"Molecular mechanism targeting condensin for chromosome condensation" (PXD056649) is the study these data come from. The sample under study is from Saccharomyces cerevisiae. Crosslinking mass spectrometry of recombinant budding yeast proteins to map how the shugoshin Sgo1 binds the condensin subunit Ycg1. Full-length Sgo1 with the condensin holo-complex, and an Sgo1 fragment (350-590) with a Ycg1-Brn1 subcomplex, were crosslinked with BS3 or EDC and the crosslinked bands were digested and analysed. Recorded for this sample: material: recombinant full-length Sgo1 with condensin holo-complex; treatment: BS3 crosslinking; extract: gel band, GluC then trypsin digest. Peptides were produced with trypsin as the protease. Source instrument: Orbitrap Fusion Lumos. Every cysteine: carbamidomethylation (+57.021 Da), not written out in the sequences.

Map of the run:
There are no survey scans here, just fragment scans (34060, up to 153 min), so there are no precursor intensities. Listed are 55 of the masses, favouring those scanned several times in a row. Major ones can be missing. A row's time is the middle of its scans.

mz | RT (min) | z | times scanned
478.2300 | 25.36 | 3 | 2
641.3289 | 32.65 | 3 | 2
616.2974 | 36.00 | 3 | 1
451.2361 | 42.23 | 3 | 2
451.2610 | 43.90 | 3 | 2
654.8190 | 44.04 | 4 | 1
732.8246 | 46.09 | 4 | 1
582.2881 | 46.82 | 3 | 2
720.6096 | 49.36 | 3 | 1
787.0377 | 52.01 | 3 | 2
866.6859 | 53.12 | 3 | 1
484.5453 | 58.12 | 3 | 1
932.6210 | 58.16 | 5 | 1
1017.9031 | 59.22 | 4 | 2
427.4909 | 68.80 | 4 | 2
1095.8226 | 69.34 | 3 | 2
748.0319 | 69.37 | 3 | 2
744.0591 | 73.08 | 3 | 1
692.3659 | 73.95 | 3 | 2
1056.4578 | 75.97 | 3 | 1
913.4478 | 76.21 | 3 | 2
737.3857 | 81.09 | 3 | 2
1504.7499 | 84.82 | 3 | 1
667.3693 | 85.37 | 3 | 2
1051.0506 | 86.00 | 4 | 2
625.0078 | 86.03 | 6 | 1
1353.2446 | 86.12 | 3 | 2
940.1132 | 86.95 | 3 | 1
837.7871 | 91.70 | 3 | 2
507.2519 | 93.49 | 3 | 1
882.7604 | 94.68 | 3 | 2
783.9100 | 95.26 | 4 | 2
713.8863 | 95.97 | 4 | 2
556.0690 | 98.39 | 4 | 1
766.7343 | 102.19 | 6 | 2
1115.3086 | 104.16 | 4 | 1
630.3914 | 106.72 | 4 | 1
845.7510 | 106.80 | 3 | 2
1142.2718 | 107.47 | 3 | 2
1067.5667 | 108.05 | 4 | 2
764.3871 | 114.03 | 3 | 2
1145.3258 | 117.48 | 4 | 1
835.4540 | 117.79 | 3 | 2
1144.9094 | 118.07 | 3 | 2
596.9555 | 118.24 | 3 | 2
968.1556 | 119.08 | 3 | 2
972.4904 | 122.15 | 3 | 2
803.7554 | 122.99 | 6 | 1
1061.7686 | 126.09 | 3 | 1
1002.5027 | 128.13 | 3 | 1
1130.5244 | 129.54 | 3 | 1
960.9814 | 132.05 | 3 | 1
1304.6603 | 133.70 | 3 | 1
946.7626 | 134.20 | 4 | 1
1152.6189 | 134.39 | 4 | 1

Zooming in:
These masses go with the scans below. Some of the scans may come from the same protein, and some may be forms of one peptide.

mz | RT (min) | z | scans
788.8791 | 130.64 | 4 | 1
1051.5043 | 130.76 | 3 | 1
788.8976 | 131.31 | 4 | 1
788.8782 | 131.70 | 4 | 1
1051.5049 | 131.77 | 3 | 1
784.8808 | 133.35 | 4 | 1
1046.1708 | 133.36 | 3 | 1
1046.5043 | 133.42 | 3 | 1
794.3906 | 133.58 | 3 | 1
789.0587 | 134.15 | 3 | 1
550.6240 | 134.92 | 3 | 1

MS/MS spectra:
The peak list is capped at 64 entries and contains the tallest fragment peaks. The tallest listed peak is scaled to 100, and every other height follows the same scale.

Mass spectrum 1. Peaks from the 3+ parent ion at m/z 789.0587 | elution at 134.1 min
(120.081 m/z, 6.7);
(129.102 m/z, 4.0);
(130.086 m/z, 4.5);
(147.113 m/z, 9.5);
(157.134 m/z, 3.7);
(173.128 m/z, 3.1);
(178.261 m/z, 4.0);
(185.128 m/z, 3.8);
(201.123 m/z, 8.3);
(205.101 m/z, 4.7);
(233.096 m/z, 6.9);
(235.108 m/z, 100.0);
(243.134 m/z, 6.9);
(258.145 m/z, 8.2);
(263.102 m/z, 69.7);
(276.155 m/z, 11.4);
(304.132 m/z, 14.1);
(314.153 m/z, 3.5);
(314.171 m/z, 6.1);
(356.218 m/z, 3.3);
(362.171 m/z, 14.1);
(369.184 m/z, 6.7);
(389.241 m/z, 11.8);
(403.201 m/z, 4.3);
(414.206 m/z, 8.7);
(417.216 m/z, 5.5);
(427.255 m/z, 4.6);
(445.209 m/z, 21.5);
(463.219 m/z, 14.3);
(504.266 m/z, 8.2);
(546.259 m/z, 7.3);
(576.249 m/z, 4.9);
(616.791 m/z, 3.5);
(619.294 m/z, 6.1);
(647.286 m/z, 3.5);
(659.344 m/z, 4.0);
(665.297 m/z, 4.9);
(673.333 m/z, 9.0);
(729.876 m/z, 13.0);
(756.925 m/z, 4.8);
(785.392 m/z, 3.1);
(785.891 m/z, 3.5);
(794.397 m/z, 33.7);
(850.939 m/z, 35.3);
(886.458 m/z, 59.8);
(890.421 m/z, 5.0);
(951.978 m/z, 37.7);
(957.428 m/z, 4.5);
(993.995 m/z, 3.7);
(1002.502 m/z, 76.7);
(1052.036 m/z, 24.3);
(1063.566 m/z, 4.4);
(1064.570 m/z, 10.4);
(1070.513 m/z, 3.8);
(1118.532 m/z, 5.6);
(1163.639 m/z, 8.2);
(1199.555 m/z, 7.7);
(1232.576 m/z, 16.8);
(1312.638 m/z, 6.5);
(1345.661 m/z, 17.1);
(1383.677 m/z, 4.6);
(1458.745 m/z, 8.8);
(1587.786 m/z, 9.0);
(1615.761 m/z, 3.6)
Assigned peaks: [(147.11, "y1 +K"), (276.16, "y2 +E"), (389.24, "y3 +I"), (504.27, "y4 +D"), (619.29, "y5 +D"), (890.42, "y7 +RD"), (1118.53, "y9 +DI"), (1232.58, "y10 +N"), (616.79, "y10++"), (1345.66, "y11 +I"), (673.33, "y11++"), (1458.75, "y12 +I"), (729.88, "y12++"), (1587.79, "y13 +E"), (794.40, "y13++"), (850.94, "y14++ +I"), (886.46, "y15++ +A"), (951.98, "y16++ +M"), (1002.50, "y17++ +T"), (1052.04, "y18++ +V"), (263.10, "b2 +DF"), (362.17, "b3 +V"), (463.22, "b4 +T"), (665.30, "b6 +MA"), (129.10, "y1-H2O"), (130.09, "y1-NH3"), (258.15, "y2-H2O"), (785.39, "y13-H2O++"), (785.89, "y13-NH3++"), (994.00, "y17-NH3++"), (445.21, "b4-H2O"), (576.25, "b5-H2O"), (647.29, "b6-H2O"), (235.11, "a2"), (157.13, "internal AI-CO"), (173.13, "internal VT-CO"), (185.13, "internal AI"), (201.12, "internal VT"), (205.10, "internal TM-CO"), (233.10, "internal TM"), (243.13, "internal IE"), (304.13, "internal TMA"), (314.17, "internal AIE"), (356.22, "internal IEI"), (403.20, "internal VTMA"), (417.22, "internal TMAI"), (427.26, "internal AIEI"), (120.08, "imm(F)")]
Proposed sequence: DFVTMAIEIINDIRDDDIEK (prob. 99%)
Source protein: Condensin complex subunit 3 (YCG1, Q06680)

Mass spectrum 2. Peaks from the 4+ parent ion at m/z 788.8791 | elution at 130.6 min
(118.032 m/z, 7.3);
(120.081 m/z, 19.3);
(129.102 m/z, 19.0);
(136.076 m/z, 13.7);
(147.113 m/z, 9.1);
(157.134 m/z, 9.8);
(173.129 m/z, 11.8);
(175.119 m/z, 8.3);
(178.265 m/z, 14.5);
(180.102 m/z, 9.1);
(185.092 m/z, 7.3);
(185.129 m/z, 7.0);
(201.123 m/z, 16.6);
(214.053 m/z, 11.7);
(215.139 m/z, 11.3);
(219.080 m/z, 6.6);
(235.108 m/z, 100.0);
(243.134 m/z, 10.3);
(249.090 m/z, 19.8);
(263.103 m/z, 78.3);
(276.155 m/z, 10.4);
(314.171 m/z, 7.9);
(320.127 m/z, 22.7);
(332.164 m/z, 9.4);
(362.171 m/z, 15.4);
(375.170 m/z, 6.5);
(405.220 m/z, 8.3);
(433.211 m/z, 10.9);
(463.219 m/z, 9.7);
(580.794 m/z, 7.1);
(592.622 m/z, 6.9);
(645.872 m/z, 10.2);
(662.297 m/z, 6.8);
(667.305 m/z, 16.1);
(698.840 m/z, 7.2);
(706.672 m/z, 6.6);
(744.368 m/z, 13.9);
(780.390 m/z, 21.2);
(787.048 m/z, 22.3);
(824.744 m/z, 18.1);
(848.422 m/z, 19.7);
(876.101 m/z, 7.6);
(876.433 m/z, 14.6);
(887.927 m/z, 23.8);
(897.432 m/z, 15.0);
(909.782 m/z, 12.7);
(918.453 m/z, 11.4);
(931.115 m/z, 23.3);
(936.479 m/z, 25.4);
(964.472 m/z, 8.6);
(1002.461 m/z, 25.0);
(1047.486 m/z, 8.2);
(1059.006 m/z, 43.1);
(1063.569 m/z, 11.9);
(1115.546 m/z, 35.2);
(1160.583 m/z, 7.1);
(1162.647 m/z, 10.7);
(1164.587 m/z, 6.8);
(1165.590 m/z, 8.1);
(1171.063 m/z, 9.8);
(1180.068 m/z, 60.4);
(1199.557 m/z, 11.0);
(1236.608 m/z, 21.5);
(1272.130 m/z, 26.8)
Against scan 1, the neutral mass is about 787.33 Da heavier. The peaks in common include that scan's b2, b3, b4, y1 and y2.
Assigned peaks: [(147.11, "y1 +K"), (276.16, "y2 +E"), (662.30, "y5 +EQE"), (918.45, "y7 +KQ"), (1047.49, "y8 +E"), (1160.58, "y9 +I"), (580.79, "y9++"), (887.93, "y14++"), (1002.46, "y16++ +ND"), (1059.01, "y17++ +I"), (1115.55, "y18++ +I"), (1180.07, "y19++ +E"), (787.05, "y19+++"), (1236.61, "y20++ +I"), (824.74, "y20+++"), (1272.13, "y21++ +A"), (848.42, "y21+++"), (897.43, "y22+++ +M[Oxidation]"), (931.12, "y23+++ +T"), (263.10, "b2 +DF"), (362.17, "b3 +V"), (463.22, "b4 +T"), (129.10, "y1-H2O"), (1171.06, "y19-H2O++"), (235.11, "a2"), (157.13, "internal AI-CO"), (173.13, "internal VT-CO"), (185.13, "internal AI"), (201.12, "internal VT"), (215.14, "internal IE-CO"), (219.08, "internal M[Oxidation]A"), (243.13, "internal IE"), (249.09, "internal TM[Oxidation]"), (314.17, "internal AIE"), (320.13, "internal TM[Oxidation]A"), (332.16, "internal M[Oxidation]AI"), (433.21, "internal TM[Oxidation]AI"), (120.08, "imm(F)")]
Proposed sequence: DFVTM[Oxidation]AIEIINDIRDDDIEKQEQEEK (prob. 99%)
Source protein: Condensin complex subunit 3 (YCG1, Q06680)

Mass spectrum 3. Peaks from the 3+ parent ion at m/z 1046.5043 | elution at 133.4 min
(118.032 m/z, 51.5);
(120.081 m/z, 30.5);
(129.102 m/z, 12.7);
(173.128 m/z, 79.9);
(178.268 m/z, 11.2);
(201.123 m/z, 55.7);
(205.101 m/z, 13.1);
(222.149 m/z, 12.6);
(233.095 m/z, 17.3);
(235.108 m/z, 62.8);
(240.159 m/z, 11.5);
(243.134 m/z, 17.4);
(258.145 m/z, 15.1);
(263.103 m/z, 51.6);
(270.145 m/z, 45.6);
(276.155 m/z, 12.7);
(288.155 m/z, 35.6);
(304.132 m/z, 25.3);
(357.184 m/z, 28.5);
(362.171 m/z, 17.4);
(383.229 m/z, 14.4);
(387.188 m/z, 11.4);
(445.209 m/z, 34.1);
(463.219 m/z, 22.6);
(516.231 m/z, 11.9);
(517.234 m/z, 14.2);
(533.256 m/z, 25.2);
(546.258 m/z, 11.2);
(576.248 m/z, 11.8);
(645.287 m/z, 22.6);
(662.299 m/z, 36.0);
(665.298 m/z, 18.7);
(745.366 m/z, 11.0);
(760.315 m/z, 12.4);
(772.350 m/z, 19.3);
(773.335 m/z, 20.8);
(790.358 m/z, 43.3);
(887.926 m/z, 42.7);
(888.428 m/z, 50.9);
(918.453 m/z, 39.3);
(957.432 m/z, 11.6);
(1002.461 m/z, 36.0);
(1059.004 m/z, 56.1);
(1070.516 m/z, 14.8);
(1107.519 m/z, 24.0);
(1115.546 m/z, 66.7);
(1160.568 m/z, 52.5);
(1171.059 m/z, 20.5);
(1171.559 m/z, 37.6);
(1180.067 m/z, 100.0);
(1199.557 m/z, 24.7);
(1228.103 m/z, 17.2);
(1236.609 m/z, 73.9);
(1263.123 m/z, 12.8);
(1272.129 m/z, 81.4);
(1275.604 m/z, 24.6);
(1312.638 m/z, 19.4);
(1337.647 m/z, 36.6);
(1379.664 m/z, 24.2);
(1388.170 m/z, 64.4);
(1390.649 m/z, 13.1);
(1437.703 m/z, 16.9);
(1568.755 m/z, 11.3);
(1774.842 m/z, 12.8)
Assigned peaks: [(276.16, "y2 +EK"), (533.26, "y4 +QE"), (662.30, "y5 +E"), (790.36, "y6 +Q"), (918.45, "y7 +K"), (1275.60, "y10 +DIE"), (1774.84, "y14"), (887.93, "y14++"), (1002.46, "y16++ +ND"), (1059.00, "y17++ +I"), (1115.55, "y18++ +I"), (1180.07, "y19++ +E"), (1236.61, "y20++ +I"), (1272.13, "y21++ +A"), (1337.65, "y22++ +M"), (1388.17, "y23++ +T"), (1437.70, "y24++ +V"), (263.10, "b2 +DF"), (362.17, "b3 +V"), (463.22, "b4 +T"), (665.30, "b6 +MA"), (129.10, "y1-H2O"), (258.15, "y2-H2O"), (387.19, "y3-H2O"), (516.23, "y4-NH3"), (772.35, "y6-H2O"), (773.34, "y6-NH3"), (1171.06, "y19-H2O++"), (1171.56, "y19-NH3++"), (1228.10, "y20-NH3++"), (1263.12, "y21-H2O++"), (1379.66, "y23-NH3++"), (445.21, "b4-H2O"), (576.25, "b5-H2O"), (235.11, "a2"), (1568.76, "precursor++"), (173.13, "internal VT-CO"), (201.12, "internal VT"), (205.10, "internal TM-CO"), (233.10, "internal TM"), (243.13, "internal IE"), (304.13, "internal TMA"), (120.08, "imm(F)"), (517.23, "y4-NH3 M+1"), (888.43, "y14++ M+1")]
Proposed sequence: DFVTMAIEIINDIRDDDIEKQEQEEK via the M+1 peak (prob. 99%)
Source protein: Condensin complex subunit 3 (YCG1, Q06680)

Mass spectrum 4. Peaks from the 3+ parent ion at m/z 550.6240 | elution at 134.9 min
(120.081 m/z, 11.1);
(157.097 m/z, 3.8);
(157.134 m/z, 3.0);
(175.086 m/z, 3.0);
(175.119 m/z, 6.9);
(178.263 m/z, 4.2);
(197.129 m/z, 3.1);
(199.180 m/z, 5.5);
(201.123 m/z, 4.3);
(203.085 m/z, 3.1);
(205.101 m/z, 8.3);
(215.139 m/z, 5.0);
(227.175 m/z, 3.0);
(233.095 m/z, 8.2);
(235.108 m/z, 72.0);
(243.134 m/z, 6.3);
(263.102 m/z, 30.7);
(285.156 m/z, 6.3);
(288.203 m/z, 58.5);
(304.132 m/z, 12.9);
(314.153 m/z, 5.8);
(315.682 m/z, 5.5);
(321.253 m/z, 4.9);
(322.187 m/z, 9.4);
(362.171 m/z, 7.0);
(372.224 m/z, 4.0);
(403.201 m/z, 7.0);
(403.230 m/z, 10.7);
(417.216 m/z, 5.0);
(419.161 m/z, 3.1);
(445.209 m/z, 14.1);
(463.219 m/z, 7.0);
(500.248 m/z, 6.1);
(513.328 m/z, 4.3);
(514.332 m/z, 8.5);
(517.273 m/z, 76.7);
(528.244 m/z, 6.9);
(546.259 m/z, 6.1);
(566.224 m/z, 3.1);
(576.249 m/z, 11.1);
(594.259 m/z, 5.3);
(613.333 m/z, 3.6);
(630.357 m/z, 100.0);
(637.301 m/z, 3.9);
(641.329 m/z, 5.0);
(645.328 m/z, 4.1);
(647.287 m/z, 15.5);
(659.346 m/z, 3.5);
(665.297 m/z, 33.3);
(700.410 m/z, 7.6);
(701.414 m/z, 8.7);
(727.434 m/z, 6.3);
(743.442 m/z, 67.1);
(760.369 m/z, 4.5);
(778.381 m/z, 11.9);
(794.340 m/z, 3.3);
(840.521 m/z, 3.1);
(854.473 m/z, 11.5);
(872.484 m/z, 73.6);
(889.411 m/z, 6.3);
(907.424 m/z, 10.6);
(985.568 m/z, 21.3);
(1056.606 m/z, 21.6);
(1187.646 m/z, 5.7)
Compared with scan 1, this peptide measures about 715.30 Da lighter. Shared peaks include scan 1's b2, b3, b4 and b6. Shifted by that mass, divided by the ion's charge: that scan's y7 to 175.12 (y1 here), y9 to 403.23 (y3 here), y10 to 517.27 (y4 here), y11 to 630.36 (y5 here), y11++ to 315.68 (y5++ here).
Assigned peaks: [(175.12, "y1 +R"), (288.20, "y2 +I"), (403.23, "y3 +D"), (517.27, "y4 +N"), (630.36, "y5 +I"), (315.68, "y5++"), (743.44, "y6 +I"), (372.22, "y6++"), (872.48, "y7 +E"), (985.57, "y8 +I"), (1056.61, "y9 +A"), (1187.65, "y10 +M"), (263.10, "b2 +DF"), (362.17, "b3 +V"), (463.22, "b4 +T"), (594.26, "b5 +M"), (665.30, "b6 +A"), (778.38, "b7 +I"), (907.42, "b8 +E"), (500.25, "y4-NH3"), (613.33, "y5-NH3"), (854.47, "y7-H2O"), (445.21, "b4-H2O"), (576.25, "b5-H2O"), (647.29, "b6-H2O"), (760.37, "b7-H2O"), (889.41, "b8-H2O"), (235.11, "a2"), (637.30, "a6"), (199.18, "internal II-CO"), (201.12, "internal VT"), (203.09, "internal MA"), (205.10, "internal TM-CO"), (215.14, "internal IE-CO"), (227.18, "internal II"), (233.10, "internal TM"), (243.13, "internal IE"), (304.13, "internal TMA"), (403.20, "internal VTMA"), (417.22, "internal TMAI"), (120.08, "imm(F)")]
Proposed sequence: DFVTMAIEIINDIR (prob. 99%)
Source protein: Condensin complex subunit 3 (YCG1, Q06680)

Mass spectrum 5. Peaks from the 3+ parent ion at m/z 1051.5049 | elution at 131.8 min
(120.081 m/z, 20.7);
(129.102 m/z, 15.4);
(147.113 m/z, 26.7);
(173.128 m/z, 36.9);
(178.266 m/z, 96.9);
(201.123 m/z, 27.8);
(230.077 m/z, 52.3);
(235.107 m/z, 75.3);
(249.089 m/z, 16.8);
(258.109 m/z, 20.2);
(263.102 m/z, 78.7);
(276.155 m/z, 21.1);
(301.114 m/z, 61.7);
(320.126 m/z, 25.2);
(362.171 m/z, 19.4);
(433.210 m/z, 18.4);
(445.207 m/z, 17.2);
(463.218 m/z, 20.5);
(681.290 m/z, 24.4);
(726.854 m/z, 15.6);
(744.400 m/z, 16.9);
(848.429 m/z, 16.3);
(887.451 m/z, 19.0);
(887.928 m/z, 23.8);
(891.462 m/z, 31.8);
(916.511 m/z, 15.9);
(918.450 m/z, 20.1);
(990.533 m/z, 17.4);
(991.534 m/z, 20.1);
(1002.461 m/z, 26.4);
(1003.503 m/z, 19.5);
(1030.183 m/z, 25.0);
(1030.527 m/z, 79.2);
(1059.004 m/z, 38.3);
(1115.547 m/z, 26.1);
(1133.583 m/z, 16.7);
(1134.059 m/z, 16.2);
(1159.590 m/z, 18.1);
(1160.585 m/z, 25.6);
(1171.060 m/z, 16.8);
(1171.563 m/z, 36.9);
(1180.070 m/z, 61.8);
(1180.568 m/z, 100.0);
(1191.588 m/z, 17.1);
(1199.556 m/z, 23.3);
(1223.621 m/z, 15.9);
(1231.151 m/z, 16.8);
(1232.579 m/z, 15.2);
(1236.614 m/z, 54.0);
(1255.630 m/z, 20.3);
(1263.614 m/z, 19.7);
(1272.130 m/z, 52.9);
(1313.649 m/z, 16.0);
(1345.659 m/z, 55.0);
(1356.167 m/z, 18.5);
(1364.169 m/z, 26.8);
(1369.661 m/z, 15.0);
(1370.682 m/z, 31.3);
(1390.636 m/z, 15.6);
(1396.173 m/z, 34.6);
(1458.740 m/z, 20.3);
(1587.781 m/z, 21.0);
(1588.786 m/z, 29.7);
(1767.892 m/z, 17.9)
The same neutral mass as scan 2, at another charge. The peaks in common include that scan's y9, y14++, y16++, y17++, y18++, y19++, y20++ and y21++.
Assigned peaks: [(147.11, "y1 +K"), (276.16, "y2 +E"), (918.45, "y7"), (1160.59, "y9 +IE"), (1390.64, "y11 +DD"), (887.93, "y14++ +IRD"), (1002.46, "y16++ +ND"), (1059.00, "y17++ +I"), (1115.55, "y18++ +I"), (1180.07, "y19++ +E"), (1236.61, "y20++ +I"), (1272.13, "y21++ +A"), (1345.66, "y22++ +M[Oxidation]"), (1396.17, "y23++ +T"), (263.10, "b2 +DF"), (362.17, "b3 +V"), (463.22, "b4 +T"), (681.29, "b6 +M[Oxidation]A"), (1263.61, "b11"), (129.10, "y1-H2O"), (1171.06, "y19-H2O++"), (1171.56, "y19-NH3++"), (1313.65, "y22-CH4SO++"), (1364.17, "y23-CH4SO++"), (445.21, "b4-H2O"), (235.11, "a2"), (173.13, "internal VT-CO"), (201.12, "internal VT"), (230.08, "internal ND"), (249.09, "internal TM[Oxidation]"), (258.11, "internal QE"), (320.13, "internal TM[Oxidation]A"), (433.21, "internal TM[Oxidation]AI"), (120.08, "imm(F)"), (1180.57, "y19++ M+1")]
Proposed sequence: DFVTM[Oxidation]AIEIINDIRDDDIEKQEQEEK (prob. 99%)
Source protein: Condensin complex subunit 3 (YCG1, Q06680)

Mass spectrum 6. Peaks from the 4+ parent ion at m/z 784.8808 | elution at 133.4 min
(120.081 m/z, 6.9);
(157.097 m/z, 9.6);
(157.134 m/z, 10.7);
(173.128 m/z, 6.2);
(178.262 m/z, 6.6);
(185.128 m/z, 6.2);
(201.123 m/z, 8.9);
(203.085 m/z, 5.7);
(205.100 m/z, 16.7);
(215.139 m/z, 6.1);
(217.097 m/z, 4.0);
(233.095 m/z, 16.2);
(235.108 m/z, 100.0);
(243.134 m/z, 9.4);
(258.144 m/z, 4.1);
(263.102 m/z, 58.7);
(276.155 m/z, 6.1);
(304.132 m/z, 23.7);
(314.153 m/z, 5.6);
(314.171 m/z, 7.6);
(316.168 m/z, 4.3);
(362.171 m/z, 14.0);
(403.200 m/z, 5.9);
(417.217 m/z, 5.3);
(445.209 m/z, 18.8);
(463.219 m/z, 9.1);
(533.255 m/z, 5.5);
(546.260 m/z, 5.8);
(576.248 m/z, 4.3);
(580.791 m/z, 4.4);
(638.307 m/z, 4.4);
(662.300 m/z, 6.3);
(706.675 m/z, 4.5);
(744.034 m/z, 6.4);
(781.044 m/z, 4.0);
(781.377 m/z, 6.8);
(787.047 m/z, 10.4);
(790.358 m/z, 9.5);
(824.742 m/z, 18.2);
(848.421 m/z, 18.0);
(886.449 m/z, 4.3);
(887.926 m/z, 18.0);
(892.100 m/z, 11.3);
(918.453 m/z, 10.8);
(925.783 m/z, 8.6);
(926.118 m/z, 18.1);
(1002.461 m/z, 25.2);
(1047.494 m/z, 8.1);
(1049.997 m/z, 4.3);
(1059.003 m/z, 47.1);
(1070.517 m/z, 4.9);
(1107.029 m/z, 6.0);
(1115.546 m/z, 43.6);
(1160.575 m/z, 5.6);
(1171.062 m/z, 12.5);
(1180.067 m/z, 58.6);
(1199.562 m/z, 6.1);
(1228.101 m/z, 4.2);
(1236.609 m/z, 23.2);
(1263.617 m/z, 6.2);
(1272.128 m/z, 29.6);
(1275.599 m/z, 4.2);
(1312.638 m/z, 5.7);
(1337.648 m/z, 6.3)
Compared with scan 2, this peptide measures about 15.99 Da lighter. The peaks in common include that scan's y17++, y18++, y19++, y19+++, y20++, y20+++, y21++ and y21+++. Moved by the same mass, divided by the ion's charge: that scan's y22+++ to 892.10, y23+++ to 925.78.
Assigned peaks: [(276.16, "y2 +EK"), (533.26, "y4 +QE"), (662.30, "y5 +E"), (790.36, "y6 +Q"), (918.45, "y7 +K"), (1047.49, "y8 +E"), (1160.58, "y9 +I"), (580.79, "y9++"), (1275.60, "y10 +D"), (638.31, "y10++"), (887.93, "y14++"), (1002.46, "y16++ +ND"), (1059.00, "y17++ +I"), (1115.55, "y18++ +I"), (744.03, "y18+++"), (1180.07, "y19++ +E"), (787.05, "y19+++"), (1236.61, "y20++ +I"), (824.74, "y20+++"), (1272.13, "y21++ +A"), (848.42, "y21+++"), (1337.65, "y22++ +M"), (892.10, "y22+++"), (925.78, "y23+++ +T"), (263.10, "b2 +DF"), (362.17, "b3 +V"), (463.22, "b4 +T"), (258.14, "y2-H2O"), (1050.00, "y17-H2O++"), (1107.03, "y18-NH3++"), (1171.06, "y19-H2O++"), (1228.10, "y20-NH3++"), (1263.62, "y21-NH3++"), (445.21, "b4-H2O"), (576.25, "b5-H2O"), (235.11, "a2"), (157.13, "internal AI-CO"), (173.13, "internal VT-CO"), (185.13, "internal AI"), (201.12, "internal VT"), (203.09, "internal MA"), (205.10, "internal TM-CO"), (215.14, "internal IE-CO"), (233.10, "internal TM"), (243.13, "internal IE"), (304.13, "internal TMA"), (314.17, "internal AIE"), (316.17, "internal MAI"), (403.20, "internal VTMA"), (417.22, "internal TMAI"), (120.08, "imm(F)"), (926.12, "y23+++ M+1")]
Proposed sequence: DFVTMAIEIINDIRDDDIEKQEQEEK (prob. 99%)
Source protein: Condensin complex subunit 3 (YCG1, Q06680)

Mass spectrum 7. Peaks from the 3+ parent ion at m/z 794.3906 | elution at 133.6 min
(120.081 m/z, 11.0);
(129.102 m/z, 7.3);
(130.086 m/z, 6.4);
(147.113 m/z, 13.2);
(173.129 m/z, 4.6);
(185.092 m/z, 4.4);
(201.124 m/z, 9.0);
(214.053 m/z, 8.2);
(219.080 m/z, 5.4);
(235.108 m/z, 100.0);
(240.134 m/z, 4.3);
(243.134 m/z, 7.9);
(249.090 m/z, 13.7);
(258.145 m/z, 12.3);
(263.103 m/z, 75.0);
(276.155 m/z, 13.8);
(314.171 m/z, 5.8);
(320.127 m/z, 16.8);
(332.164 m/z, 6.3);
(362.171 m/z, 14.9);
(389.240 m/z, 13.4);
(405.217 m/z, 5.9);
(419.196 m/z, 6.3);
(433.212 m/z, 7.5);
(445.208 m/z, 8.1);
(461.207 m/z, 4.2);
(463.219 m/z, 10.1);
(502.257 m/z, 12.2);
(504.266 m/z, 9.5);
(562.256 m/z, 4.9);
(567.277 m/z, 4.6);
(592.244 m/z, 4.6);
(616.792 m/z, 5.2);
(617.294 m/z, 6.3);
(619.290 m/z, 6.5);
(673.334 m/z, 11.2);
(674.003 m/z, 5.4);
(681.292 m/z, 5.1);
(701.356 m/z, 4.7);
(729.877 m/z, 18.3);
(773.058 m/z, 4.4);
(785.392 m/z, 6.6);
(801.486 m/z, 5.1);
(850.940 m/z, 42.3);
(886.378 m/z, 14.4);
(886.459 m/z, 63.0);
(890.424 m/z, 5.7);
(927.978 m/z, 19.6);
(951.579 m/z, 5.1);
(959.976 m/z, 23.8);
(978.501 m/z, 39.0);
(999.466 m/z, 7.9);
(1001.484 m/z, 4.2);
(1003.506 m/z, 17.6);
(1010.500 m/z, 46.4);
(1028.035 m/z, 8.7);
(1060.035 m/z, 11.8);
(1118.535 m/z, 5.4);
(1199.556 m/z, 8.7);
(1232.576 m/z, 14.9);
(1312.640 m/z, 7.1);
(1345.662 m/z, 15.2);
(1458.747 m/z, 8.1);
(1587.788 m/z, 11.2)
Relative to scan 1, the neutral mass is about 16.00 Da heavier. Shared peaks include that scan's y10++, y11, y11++, y12, y12++, y13, y14++ and y15++. Shifted by that mass, divided by the ion's charge: scan 1's b6 to 681.29, y16++ to 959.98, y17++ to 1010.50, y18++ to 1060.04.
Assigned peaks: [(147.11, "y1 +K"), (276.16, "y2 +E"), (389.24, "y3 +I"), (504.27, "y4 +D"), (619.29, "y5 +D"), (890.42, "y7 +RD"), (1003.51, "y8 +I"), (502.26, "y8++"), (1118.54, "y9 +D"), (1232.58, "y10 +N"), (616.79, "y10++"), (1345.66, "y11 +I"), (673.33, "y11++"), (1458.75, "y12 +I"), (729.88, "y12++"), (1587.79, "y13 +E"), (850.94, "y14++ +I"), (886.46, "y15++ +A"), (959.98, "y16++ +M[Oxidation]"), (1010.50, "y17++ +T"), (674.00, "y17+++"), (1060.04, "y18++ +V"), (263.10, "b2 +DF"), (362.17, "b3 +V"), (463.22, "b4 +T"), (681.29, "b6 +M[Oxidation]A"), (129.10, "y1-H2O"), (130.09, "y1-NH3"), (258.15, "y2-H2O"), (785.39, "y13-H2O++"), (927.98, "y16-CH4SO++"), (978.50, "y17-CH4SO++"), (1028.04, "y18-CH4SO++"), (445.21, "b4-H2O"), (592.24, "b5-H2O"), (617.29, "b6-CH4SO"), (235.11, "a2"), (773.06, "precursor-CH4SO+++"), (173.13, "internal VT-CO"), (201.12, "internal VT"), (219.08, "internal M[Oxidation]A"), (243.13, "internal IE"), (249.09, "internal TM[Oxidation]"), (314.17, "internal AIE"), (320.13, "internal TM[Oxidation]A"), (332.16, "internal M[Oxidation]AI"), (419.20, "internal VTM[Oxidation]A"), (433.21, "internal TM[Oxidation]AI"), (461.21, "internal M[Oxidation]AIE"), (120.08, "imm(F)")]
Proposed sequence: DFVTM[Oxidation]AIEIINDIRDDDIEK (prob. 99%)
Source protein: Condensin complex subunit 3 (YCG1, Q06680)

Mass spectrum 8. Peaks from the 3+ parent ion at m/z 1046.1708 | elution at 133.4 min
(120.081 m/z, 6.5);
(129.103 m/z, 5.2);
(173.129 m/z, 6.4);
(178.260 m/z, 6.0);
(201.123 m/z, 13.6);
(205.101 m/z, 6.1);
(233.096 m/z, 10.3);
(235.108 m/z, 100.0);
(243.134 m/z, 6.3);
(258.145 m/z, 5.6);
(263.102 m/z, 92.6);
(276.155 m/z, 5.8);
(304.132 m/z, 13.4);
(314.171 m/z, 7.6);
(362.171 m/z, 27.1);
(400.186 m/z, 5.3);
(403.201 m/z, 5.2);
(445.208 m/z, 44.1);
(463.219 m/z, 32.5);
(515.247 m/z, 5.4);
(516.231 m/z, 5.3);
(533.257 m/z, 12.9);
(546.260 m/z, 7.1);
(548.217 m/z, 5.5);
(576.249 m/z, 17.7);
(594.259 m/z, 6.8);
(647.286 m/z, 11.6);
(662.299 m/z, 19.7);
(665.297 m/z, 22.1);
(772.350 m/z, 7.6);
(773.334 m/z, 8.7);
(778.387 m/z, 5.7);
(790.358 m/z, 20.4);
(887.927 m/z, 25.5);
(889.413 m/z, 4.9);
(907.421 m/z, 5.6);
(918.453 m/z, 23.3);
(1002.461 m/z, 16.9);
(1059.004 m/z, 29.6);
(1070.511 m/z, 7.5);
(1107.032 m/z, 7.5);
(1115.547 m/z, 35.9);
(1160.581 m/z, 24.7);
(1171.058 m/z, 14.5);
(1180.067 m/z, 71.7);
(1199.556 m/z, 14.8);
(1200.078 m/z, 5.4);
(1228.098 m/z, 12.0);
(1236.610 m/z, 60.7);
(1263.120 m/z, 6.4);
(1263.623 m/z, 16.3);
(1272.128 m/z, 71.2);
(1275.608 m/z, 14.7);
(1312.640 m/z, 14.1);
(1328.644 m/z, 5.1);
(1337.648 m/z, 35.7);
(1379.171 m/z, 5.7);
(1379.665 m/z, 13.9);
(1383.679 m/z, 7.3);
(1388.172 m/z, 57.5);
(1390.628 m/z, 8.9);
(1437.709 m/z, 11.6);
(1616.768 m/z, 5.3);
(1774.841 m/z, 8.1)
The same neutral mass as scan 6, at another charge and at about the same time. Shared peaks include that scan's y14++, y16++, y17++, y18++, y19++, y20++, y21++ and y22++.
Assigned peaks: [(276.16, "y2 +EK"), (533.26, "y4 +QE"), (662.30, "y5 +E"), (790.36, "y6 +Q"), (918.45, "y7 +K"), (1160.58, "y9 +IE"), (1275.61, "y10 +D"), (1390.63, "y11 +D"), (1774.84, "y14 +IRD"), (887.93, "y14++"), (1002.46, "y16++ +ND"), (1059.00, "y17++ +I"), (1115.55, "y18++ +I"), (1180.07, "y19++ +E"), (1236.61, "y20++ +I"), (1272.13, "y21++ +A"), (1337.65, "y22++ +M"), (1388.17, "y23++ +T"), (1437.71, "y24++ +V"), (263.10, "b2 +DF"), (362.17, "b3 +V"), (463.22, "b4 +T"), (594.26, "b5 +M"), (665.30, "b6 +A"), (778.39, "b7 +I"), (907.42, "b8 +E"), (129.10, "y1-H2O"), (258.15, "y2-H2O"), (515.25, "y4-H2O"), (516.23, "y4-NH3"), (772.35, "y6-H2O"), (773.33, "y6-NH3"), (1107.03, "y18-NH3++"), (1171.06, "y19-H2O++"), (1228.10, "y20-NH3++"), (1263.12, "y21-H2O++"), (1263.62, "y21-NH3++"), (1328.64, "y22-H2O++"), (1379.17, "y23-H2O++"), (1379.67, "y23-NH3++"), (445.21, "b4-H2O"), (576.25, "b5-H2O"), (647.29, "b6-H2O"), (889.41, "b8-H2O"), (235.11, "a2"), (173.13, "internal VT-CO"), (201.12, "internal VT"), (205.10, "internal TM-CO"), (233.10, "internal TM"), (243.13, "internal IE"), (304.13, "internal TMA"), (314.17, "internal AIE"), (403.20, "internal VTMA"), (120.08, "imm(F)")]
Proposed sequence: DFVTMAIEIINDIRDDDIEKQEQEEK (prob. 99%)
Source protein: Condensin complex subunit 3 (YCG1, Q06680)

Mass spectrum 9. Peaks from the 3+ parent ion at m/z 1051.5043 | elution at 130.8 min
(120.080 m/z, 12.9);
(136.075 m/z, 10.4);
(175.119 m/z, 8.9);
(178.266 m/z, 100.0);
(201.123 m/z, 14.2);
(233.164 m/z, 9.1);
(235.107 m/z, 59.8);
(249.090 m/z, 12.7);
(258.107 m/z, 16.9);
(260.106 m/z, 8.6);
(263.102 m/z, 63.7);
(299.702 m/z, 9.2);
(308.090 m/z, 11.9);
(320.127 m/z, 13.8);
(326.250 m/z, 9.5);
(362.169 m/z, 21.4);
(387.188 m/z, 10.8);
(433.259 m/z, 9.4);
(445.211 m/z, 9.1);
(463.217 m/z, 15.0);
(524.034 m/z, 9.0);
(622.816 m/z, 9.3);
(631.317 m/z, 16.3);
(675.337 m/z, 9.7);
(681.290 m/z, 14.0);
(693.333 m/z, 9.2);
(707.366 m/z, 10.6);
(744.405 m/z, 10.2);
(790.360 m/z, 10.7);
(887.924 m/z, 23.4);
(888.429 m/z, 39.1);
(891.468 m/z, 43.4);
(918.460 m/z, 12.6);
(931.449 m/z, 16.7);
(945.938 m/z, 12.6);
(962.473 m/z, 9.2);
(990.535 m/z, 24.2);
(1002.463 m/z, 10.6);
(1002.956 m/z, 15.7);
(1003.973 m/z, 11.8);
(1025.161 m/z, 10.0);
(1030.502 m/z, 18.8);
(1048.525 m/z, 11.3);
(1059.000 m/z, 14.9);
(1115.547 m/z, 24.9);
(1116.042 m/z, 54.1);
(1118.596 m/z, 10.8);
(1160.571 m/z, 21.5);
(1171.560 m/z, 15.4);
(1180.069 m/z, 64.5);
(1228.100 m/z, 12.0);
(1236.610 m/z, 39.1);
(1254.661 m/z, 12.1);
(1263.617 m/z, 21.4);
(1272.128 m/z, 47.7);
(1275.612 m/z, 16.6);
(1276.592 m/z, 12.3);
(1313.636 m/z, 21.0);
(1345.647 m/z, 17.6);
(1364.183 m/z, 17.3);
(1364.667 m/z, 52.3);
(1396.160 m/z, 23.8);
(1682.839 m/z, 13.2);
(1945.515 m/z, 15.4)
The same precursor as scan 5. Recurring here: that scan's y16++, y17++, y18++, y19++, y20++, y21++, y22++ and y23++.
Assigned peaks: [(790.36, "y6"), (918.46, "y7 +K"), (1160.57, "y9 +IE"), (1275.61, "y10 +D"), (887.92, "y14++"), (1002.46, "y16++ +ND"), (1059.00, "y17++ +I"), (1115.55, "y18++ +I"), (1180.07, "y19++ +E"), (1236.61, "y20++ +I"), (1272.13, "y21++ +A"), (1345.65, "y22++ +M[Oxidation]"), (1396.16, "y23++ +T"), (263.10, "b2 +DF"), (362.17, "b3 +V"), (463.22, "b4 +T"), (681.29, "b6 +M[Oxidation]A"), (1263.62, "b11"), (387.19, "y3-H2O"), (1171.56, "y19-NH3++"), (1228.10, "y20-NH3++"), (445.21, "b4-H2O"), (235.11, "a2"), (201.12, "internal VT"), (249.09, "internal TM[Oxidation]"), (258.11, "internal QE"), (320.13, "internal TM[Oxidation]A"), (120.08, "imm(F)"), (888.43, "y14++ M+1"), (1002.96, "y16++ M+1"), (1116.04, "y18++ M+1")]
Proposed sequence: DFVTM[Oxidation]AIEIINDIRDDDIEKQEQEEK (prob. 99%)
Source protein: Condensin complex subunit 3 (YCG1, Q06680)

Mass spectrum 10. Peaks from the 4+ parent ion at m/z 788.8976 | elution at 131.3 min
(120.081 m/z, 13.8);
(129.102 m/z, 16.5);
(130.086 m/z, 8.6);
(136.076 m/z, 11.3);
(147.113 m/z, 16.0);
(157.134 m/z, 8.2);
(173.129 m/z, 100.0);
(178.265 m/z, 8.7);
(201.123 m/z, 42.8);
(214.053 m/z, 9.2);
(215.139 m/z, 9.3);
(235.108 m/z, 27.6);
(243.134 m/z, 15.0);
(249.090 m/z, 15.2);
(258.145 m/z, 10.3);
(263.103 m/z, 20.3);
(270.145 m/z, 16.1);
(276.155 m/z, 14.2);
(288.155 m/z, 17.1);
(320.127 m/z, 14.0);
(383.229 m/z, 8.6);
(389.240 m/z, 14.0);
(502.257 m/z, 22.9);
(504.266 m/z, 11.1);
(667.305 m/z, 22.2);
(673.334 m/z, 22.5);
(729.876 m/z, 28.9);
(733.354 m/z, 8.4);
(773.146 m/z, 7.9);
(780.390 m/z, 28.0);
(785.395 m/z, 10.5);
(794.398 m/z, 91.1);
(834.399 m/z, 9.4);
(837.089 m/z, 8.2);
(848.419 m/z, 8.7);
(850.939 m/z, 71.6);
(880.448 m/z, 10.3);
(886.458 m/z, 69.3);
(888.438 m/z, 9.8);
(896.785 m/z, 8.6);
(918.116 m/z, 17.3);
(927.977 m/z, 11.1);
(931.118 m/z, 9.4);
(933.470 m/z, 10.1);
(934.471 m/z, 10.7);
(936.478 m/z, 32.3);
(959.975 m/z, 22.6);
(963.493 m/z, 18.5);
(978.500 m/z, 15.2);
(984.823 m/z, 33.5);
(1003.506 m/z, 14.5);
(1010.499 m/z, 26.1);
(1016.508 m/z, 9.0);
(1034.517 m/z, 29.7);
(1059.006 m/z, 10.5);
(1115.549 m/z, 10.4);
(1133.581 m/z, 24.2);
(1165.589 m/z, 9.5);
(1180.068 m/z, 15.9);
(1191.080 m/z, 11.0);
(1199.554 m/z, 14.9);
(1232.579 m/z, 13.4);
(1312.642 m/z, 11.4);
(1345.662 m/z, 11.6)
Against scan 7, the neutral mass is about 771.41 Da heavier. Shared peaks include that scan's y10, y11, y11++, y12++, y14++, y15++, y16++ and y17++. Moved by the same mass: that scan's b2 to 1034.52 (b9 here), b3 to 1133.58 (b10 here).
Assigned peaks: [(147.11, "y1 +K"), (276.16, "y2 +E"), (389.24, "y3 +I"), (504.27, "y4 +D"), (1003.51, "y8"), (502.26, "y8++"), (1232.58, "y10 +ND"), (1345.66, "y11 +I"), (673.33, "y11++"), (729.88, "y12++ +I"), (794.40, "y13++ +E"), (850.94, "y14++ +I"), (886.46, "y15++ +A"), (959.98, "y16++ +M[Oxidation]"), (1010.50, "y17++ +T"), (1191.08, "y20++ +DFV"), (837.09, "y21+++ +K"), (918.12, "y23+++ +NE"), (984.82, "y25+++ +SI"), (201.12, "b2 +SL"), (288.16, "b3 +S"), (1034.52, "b9"), (1133.58, "b10 +V"), (129.10, "y1-H2O"), (130.09, "y1-NH3"), (258.15, "y2-H2O"), (785.40, "y13-H2O++"), (927.98, "y16-CH4SO++"), (978.50, "y17-CH4SO++"), (270.15, "b3-H2O"), (383.23, "b4-H2O"), (1016.51, "b9-H2O"), (173.13, "a2"), (215.14, "internal IE-CO"), (235.11, "internal DF-CO"), (243.13, "internal IE"), (249.09, "internal TM[Oxidation]"), (263.10, "internal DF"), (320.13, "internal TM[Oxidation]A"), (120.08, "imm(F)")]
Proposed sequence: SLSINEKDFVTM[Oxidation]AIEIINDIRDDDIEK (prob. 99%)
Source protein: Condensin complex subunit 3 (YCG1, Q06680)

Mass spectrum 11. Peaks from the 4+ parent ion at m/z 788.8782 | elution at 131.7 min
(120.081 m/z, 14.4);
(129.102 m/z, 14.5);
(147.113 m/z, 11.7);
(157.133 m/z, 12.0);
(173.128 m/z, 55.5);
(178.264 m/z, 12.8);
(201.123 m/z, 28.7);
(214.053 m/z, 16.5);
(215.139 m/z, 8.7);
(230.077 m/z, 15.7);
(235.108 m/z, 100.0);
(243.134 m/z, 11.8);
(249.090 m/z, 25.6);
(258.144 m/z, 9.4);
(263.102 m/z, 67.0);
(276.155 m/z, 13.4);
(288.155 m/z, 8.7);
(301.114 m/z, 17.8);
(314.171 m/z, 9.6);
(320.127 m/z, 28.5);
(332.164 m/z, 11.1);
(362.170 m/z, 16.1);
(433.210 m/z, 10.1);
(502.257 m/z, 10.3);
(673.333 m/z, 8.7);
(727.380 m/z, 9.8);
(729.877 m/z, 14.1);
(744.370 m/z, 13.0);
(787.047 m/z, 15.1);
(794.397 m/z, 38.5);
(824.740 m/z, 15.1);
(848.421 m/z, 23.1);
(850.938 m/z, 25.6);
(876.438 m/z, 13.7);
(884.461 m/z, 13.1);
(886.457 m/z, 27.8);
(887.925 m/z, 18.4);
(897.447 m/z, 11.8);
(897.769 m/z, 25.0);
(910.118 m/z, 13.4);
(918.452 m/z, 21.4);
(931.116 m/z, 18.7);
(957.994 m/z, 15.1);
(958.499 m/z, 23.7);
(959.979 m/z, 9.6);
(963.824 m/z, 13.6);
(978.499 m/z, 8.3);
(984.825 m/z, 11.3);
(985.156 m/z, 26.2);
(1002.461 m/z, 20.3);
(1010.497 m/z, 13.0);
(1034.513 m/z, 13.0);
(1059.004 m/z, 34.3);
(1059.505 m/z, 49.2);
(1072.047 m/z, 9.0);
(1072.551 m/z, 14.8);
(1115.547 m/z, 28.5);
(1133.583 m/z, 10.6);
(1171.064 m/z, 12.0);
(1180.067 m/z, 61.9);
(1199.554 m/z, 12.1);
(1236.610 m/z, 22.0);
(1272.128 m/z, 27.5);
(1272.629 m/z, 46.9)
Same precursor as scan 2. Shared peaks include scan 2's y18++, y19++, y19+++, y20++, y20+++, y21++, y21+++ and y23+++.
Assigned peaks: [(147.11, "y1 +K"), (276.16, "y2 +E"), (918.45, "y7"), (887.93, "y14++"), (1002.46, "y16++ +ND"), (1059.00, "y17++ +I"), (1115.55, "y18++ +I"), (1180.07, "y19++ +E"), (787.05, "y19+++"), (1236.61, "y20++ +I"), (824.74, "y20+++"), (1272.13, "y21++ +A"), (848.42, "y21+++"), (931.12, "y23+++ +TM[Oxidation]"), (263.10, "b2 +DF"), (362.17, "b3 +V"), (129.10, "y1-H2O"), (258.14, "y2-H2O"), (1171.06, "y19-H2O++"), (235.11, "a2"), (173.13, "internal VT-CO"), (201.12, "internal VT"), (215.14, "internal IE-CO"), (230.08, "internal ND"), (243.13, "internal IE"), (249.09, "internal TM[Oxidation]"), (314.17, "internal AIE"), (320.13, "internal TM[Oxidation]A"), (332.16, "internal M[Oxidation]AI"), (433.21, "internal TM[Oxidation]AI"), (120.08, "imm(F)"), (1059.51, "y17++ M+1"), (1272.63, "y21++ M+1")]
Proposed sequence: DFVTM[Oxidation]AIEIINDIRDDDIEKQEQEEK (prob. 99%)
Source protein: Condensin complex subunit 3 (YCG1, Q06680)

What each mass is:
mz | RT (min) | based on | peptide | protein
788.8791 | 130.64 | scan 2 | DFVTM[Oxidation]AIEIINDIRDDDIEKQEQEEK | YCG1
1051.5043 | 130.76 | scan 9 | DFVTM[Oxidation]AIEIINDIRDDDIEKQEQEEK | YCG1
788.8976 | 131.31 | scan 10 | SLSINEKDFVTM[Oxidation]AIEIINDIRDDDIEK | YCG1
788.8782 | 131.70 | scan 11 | DFVTM[Oxidation]AIEIINDIRDDDIEKQEQEEK | YCG1
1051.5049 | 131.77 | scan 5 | DFVTM[Oxidation]AIEIINDIRDDDIEKQEQEEK | YCG1
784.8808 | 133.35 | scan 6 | DFVTMAIEIINDIRDDDIEKQEQEEK | YCG1
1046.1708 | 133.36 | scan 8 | DFVTMAIEIINDIRDDDIEKQEQEEK | YCG1
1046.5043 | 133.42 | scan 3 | DFVTMAIEIINDIRDDDIEKQEQEEK via the M+1 peak | YCG1
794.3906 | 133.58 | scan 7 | DFVTM[Oxidation]AIEIINDIRDDDIEK | YCG1
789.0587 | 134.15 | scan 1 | DFVTMAIEIINDIRDDDIEK | YCG1
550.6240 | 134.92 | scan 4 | DFVTMAIEIINDIR | YCG1

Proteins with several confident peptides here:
- Scans 1, 2, 3, 4, 5, 6, 7, 8, 9, 10 and 11: 4 peptides of Condensin complex subunit 3 (YCG1, Q06680). These scans cover residues 470-502 of its 1035 residues.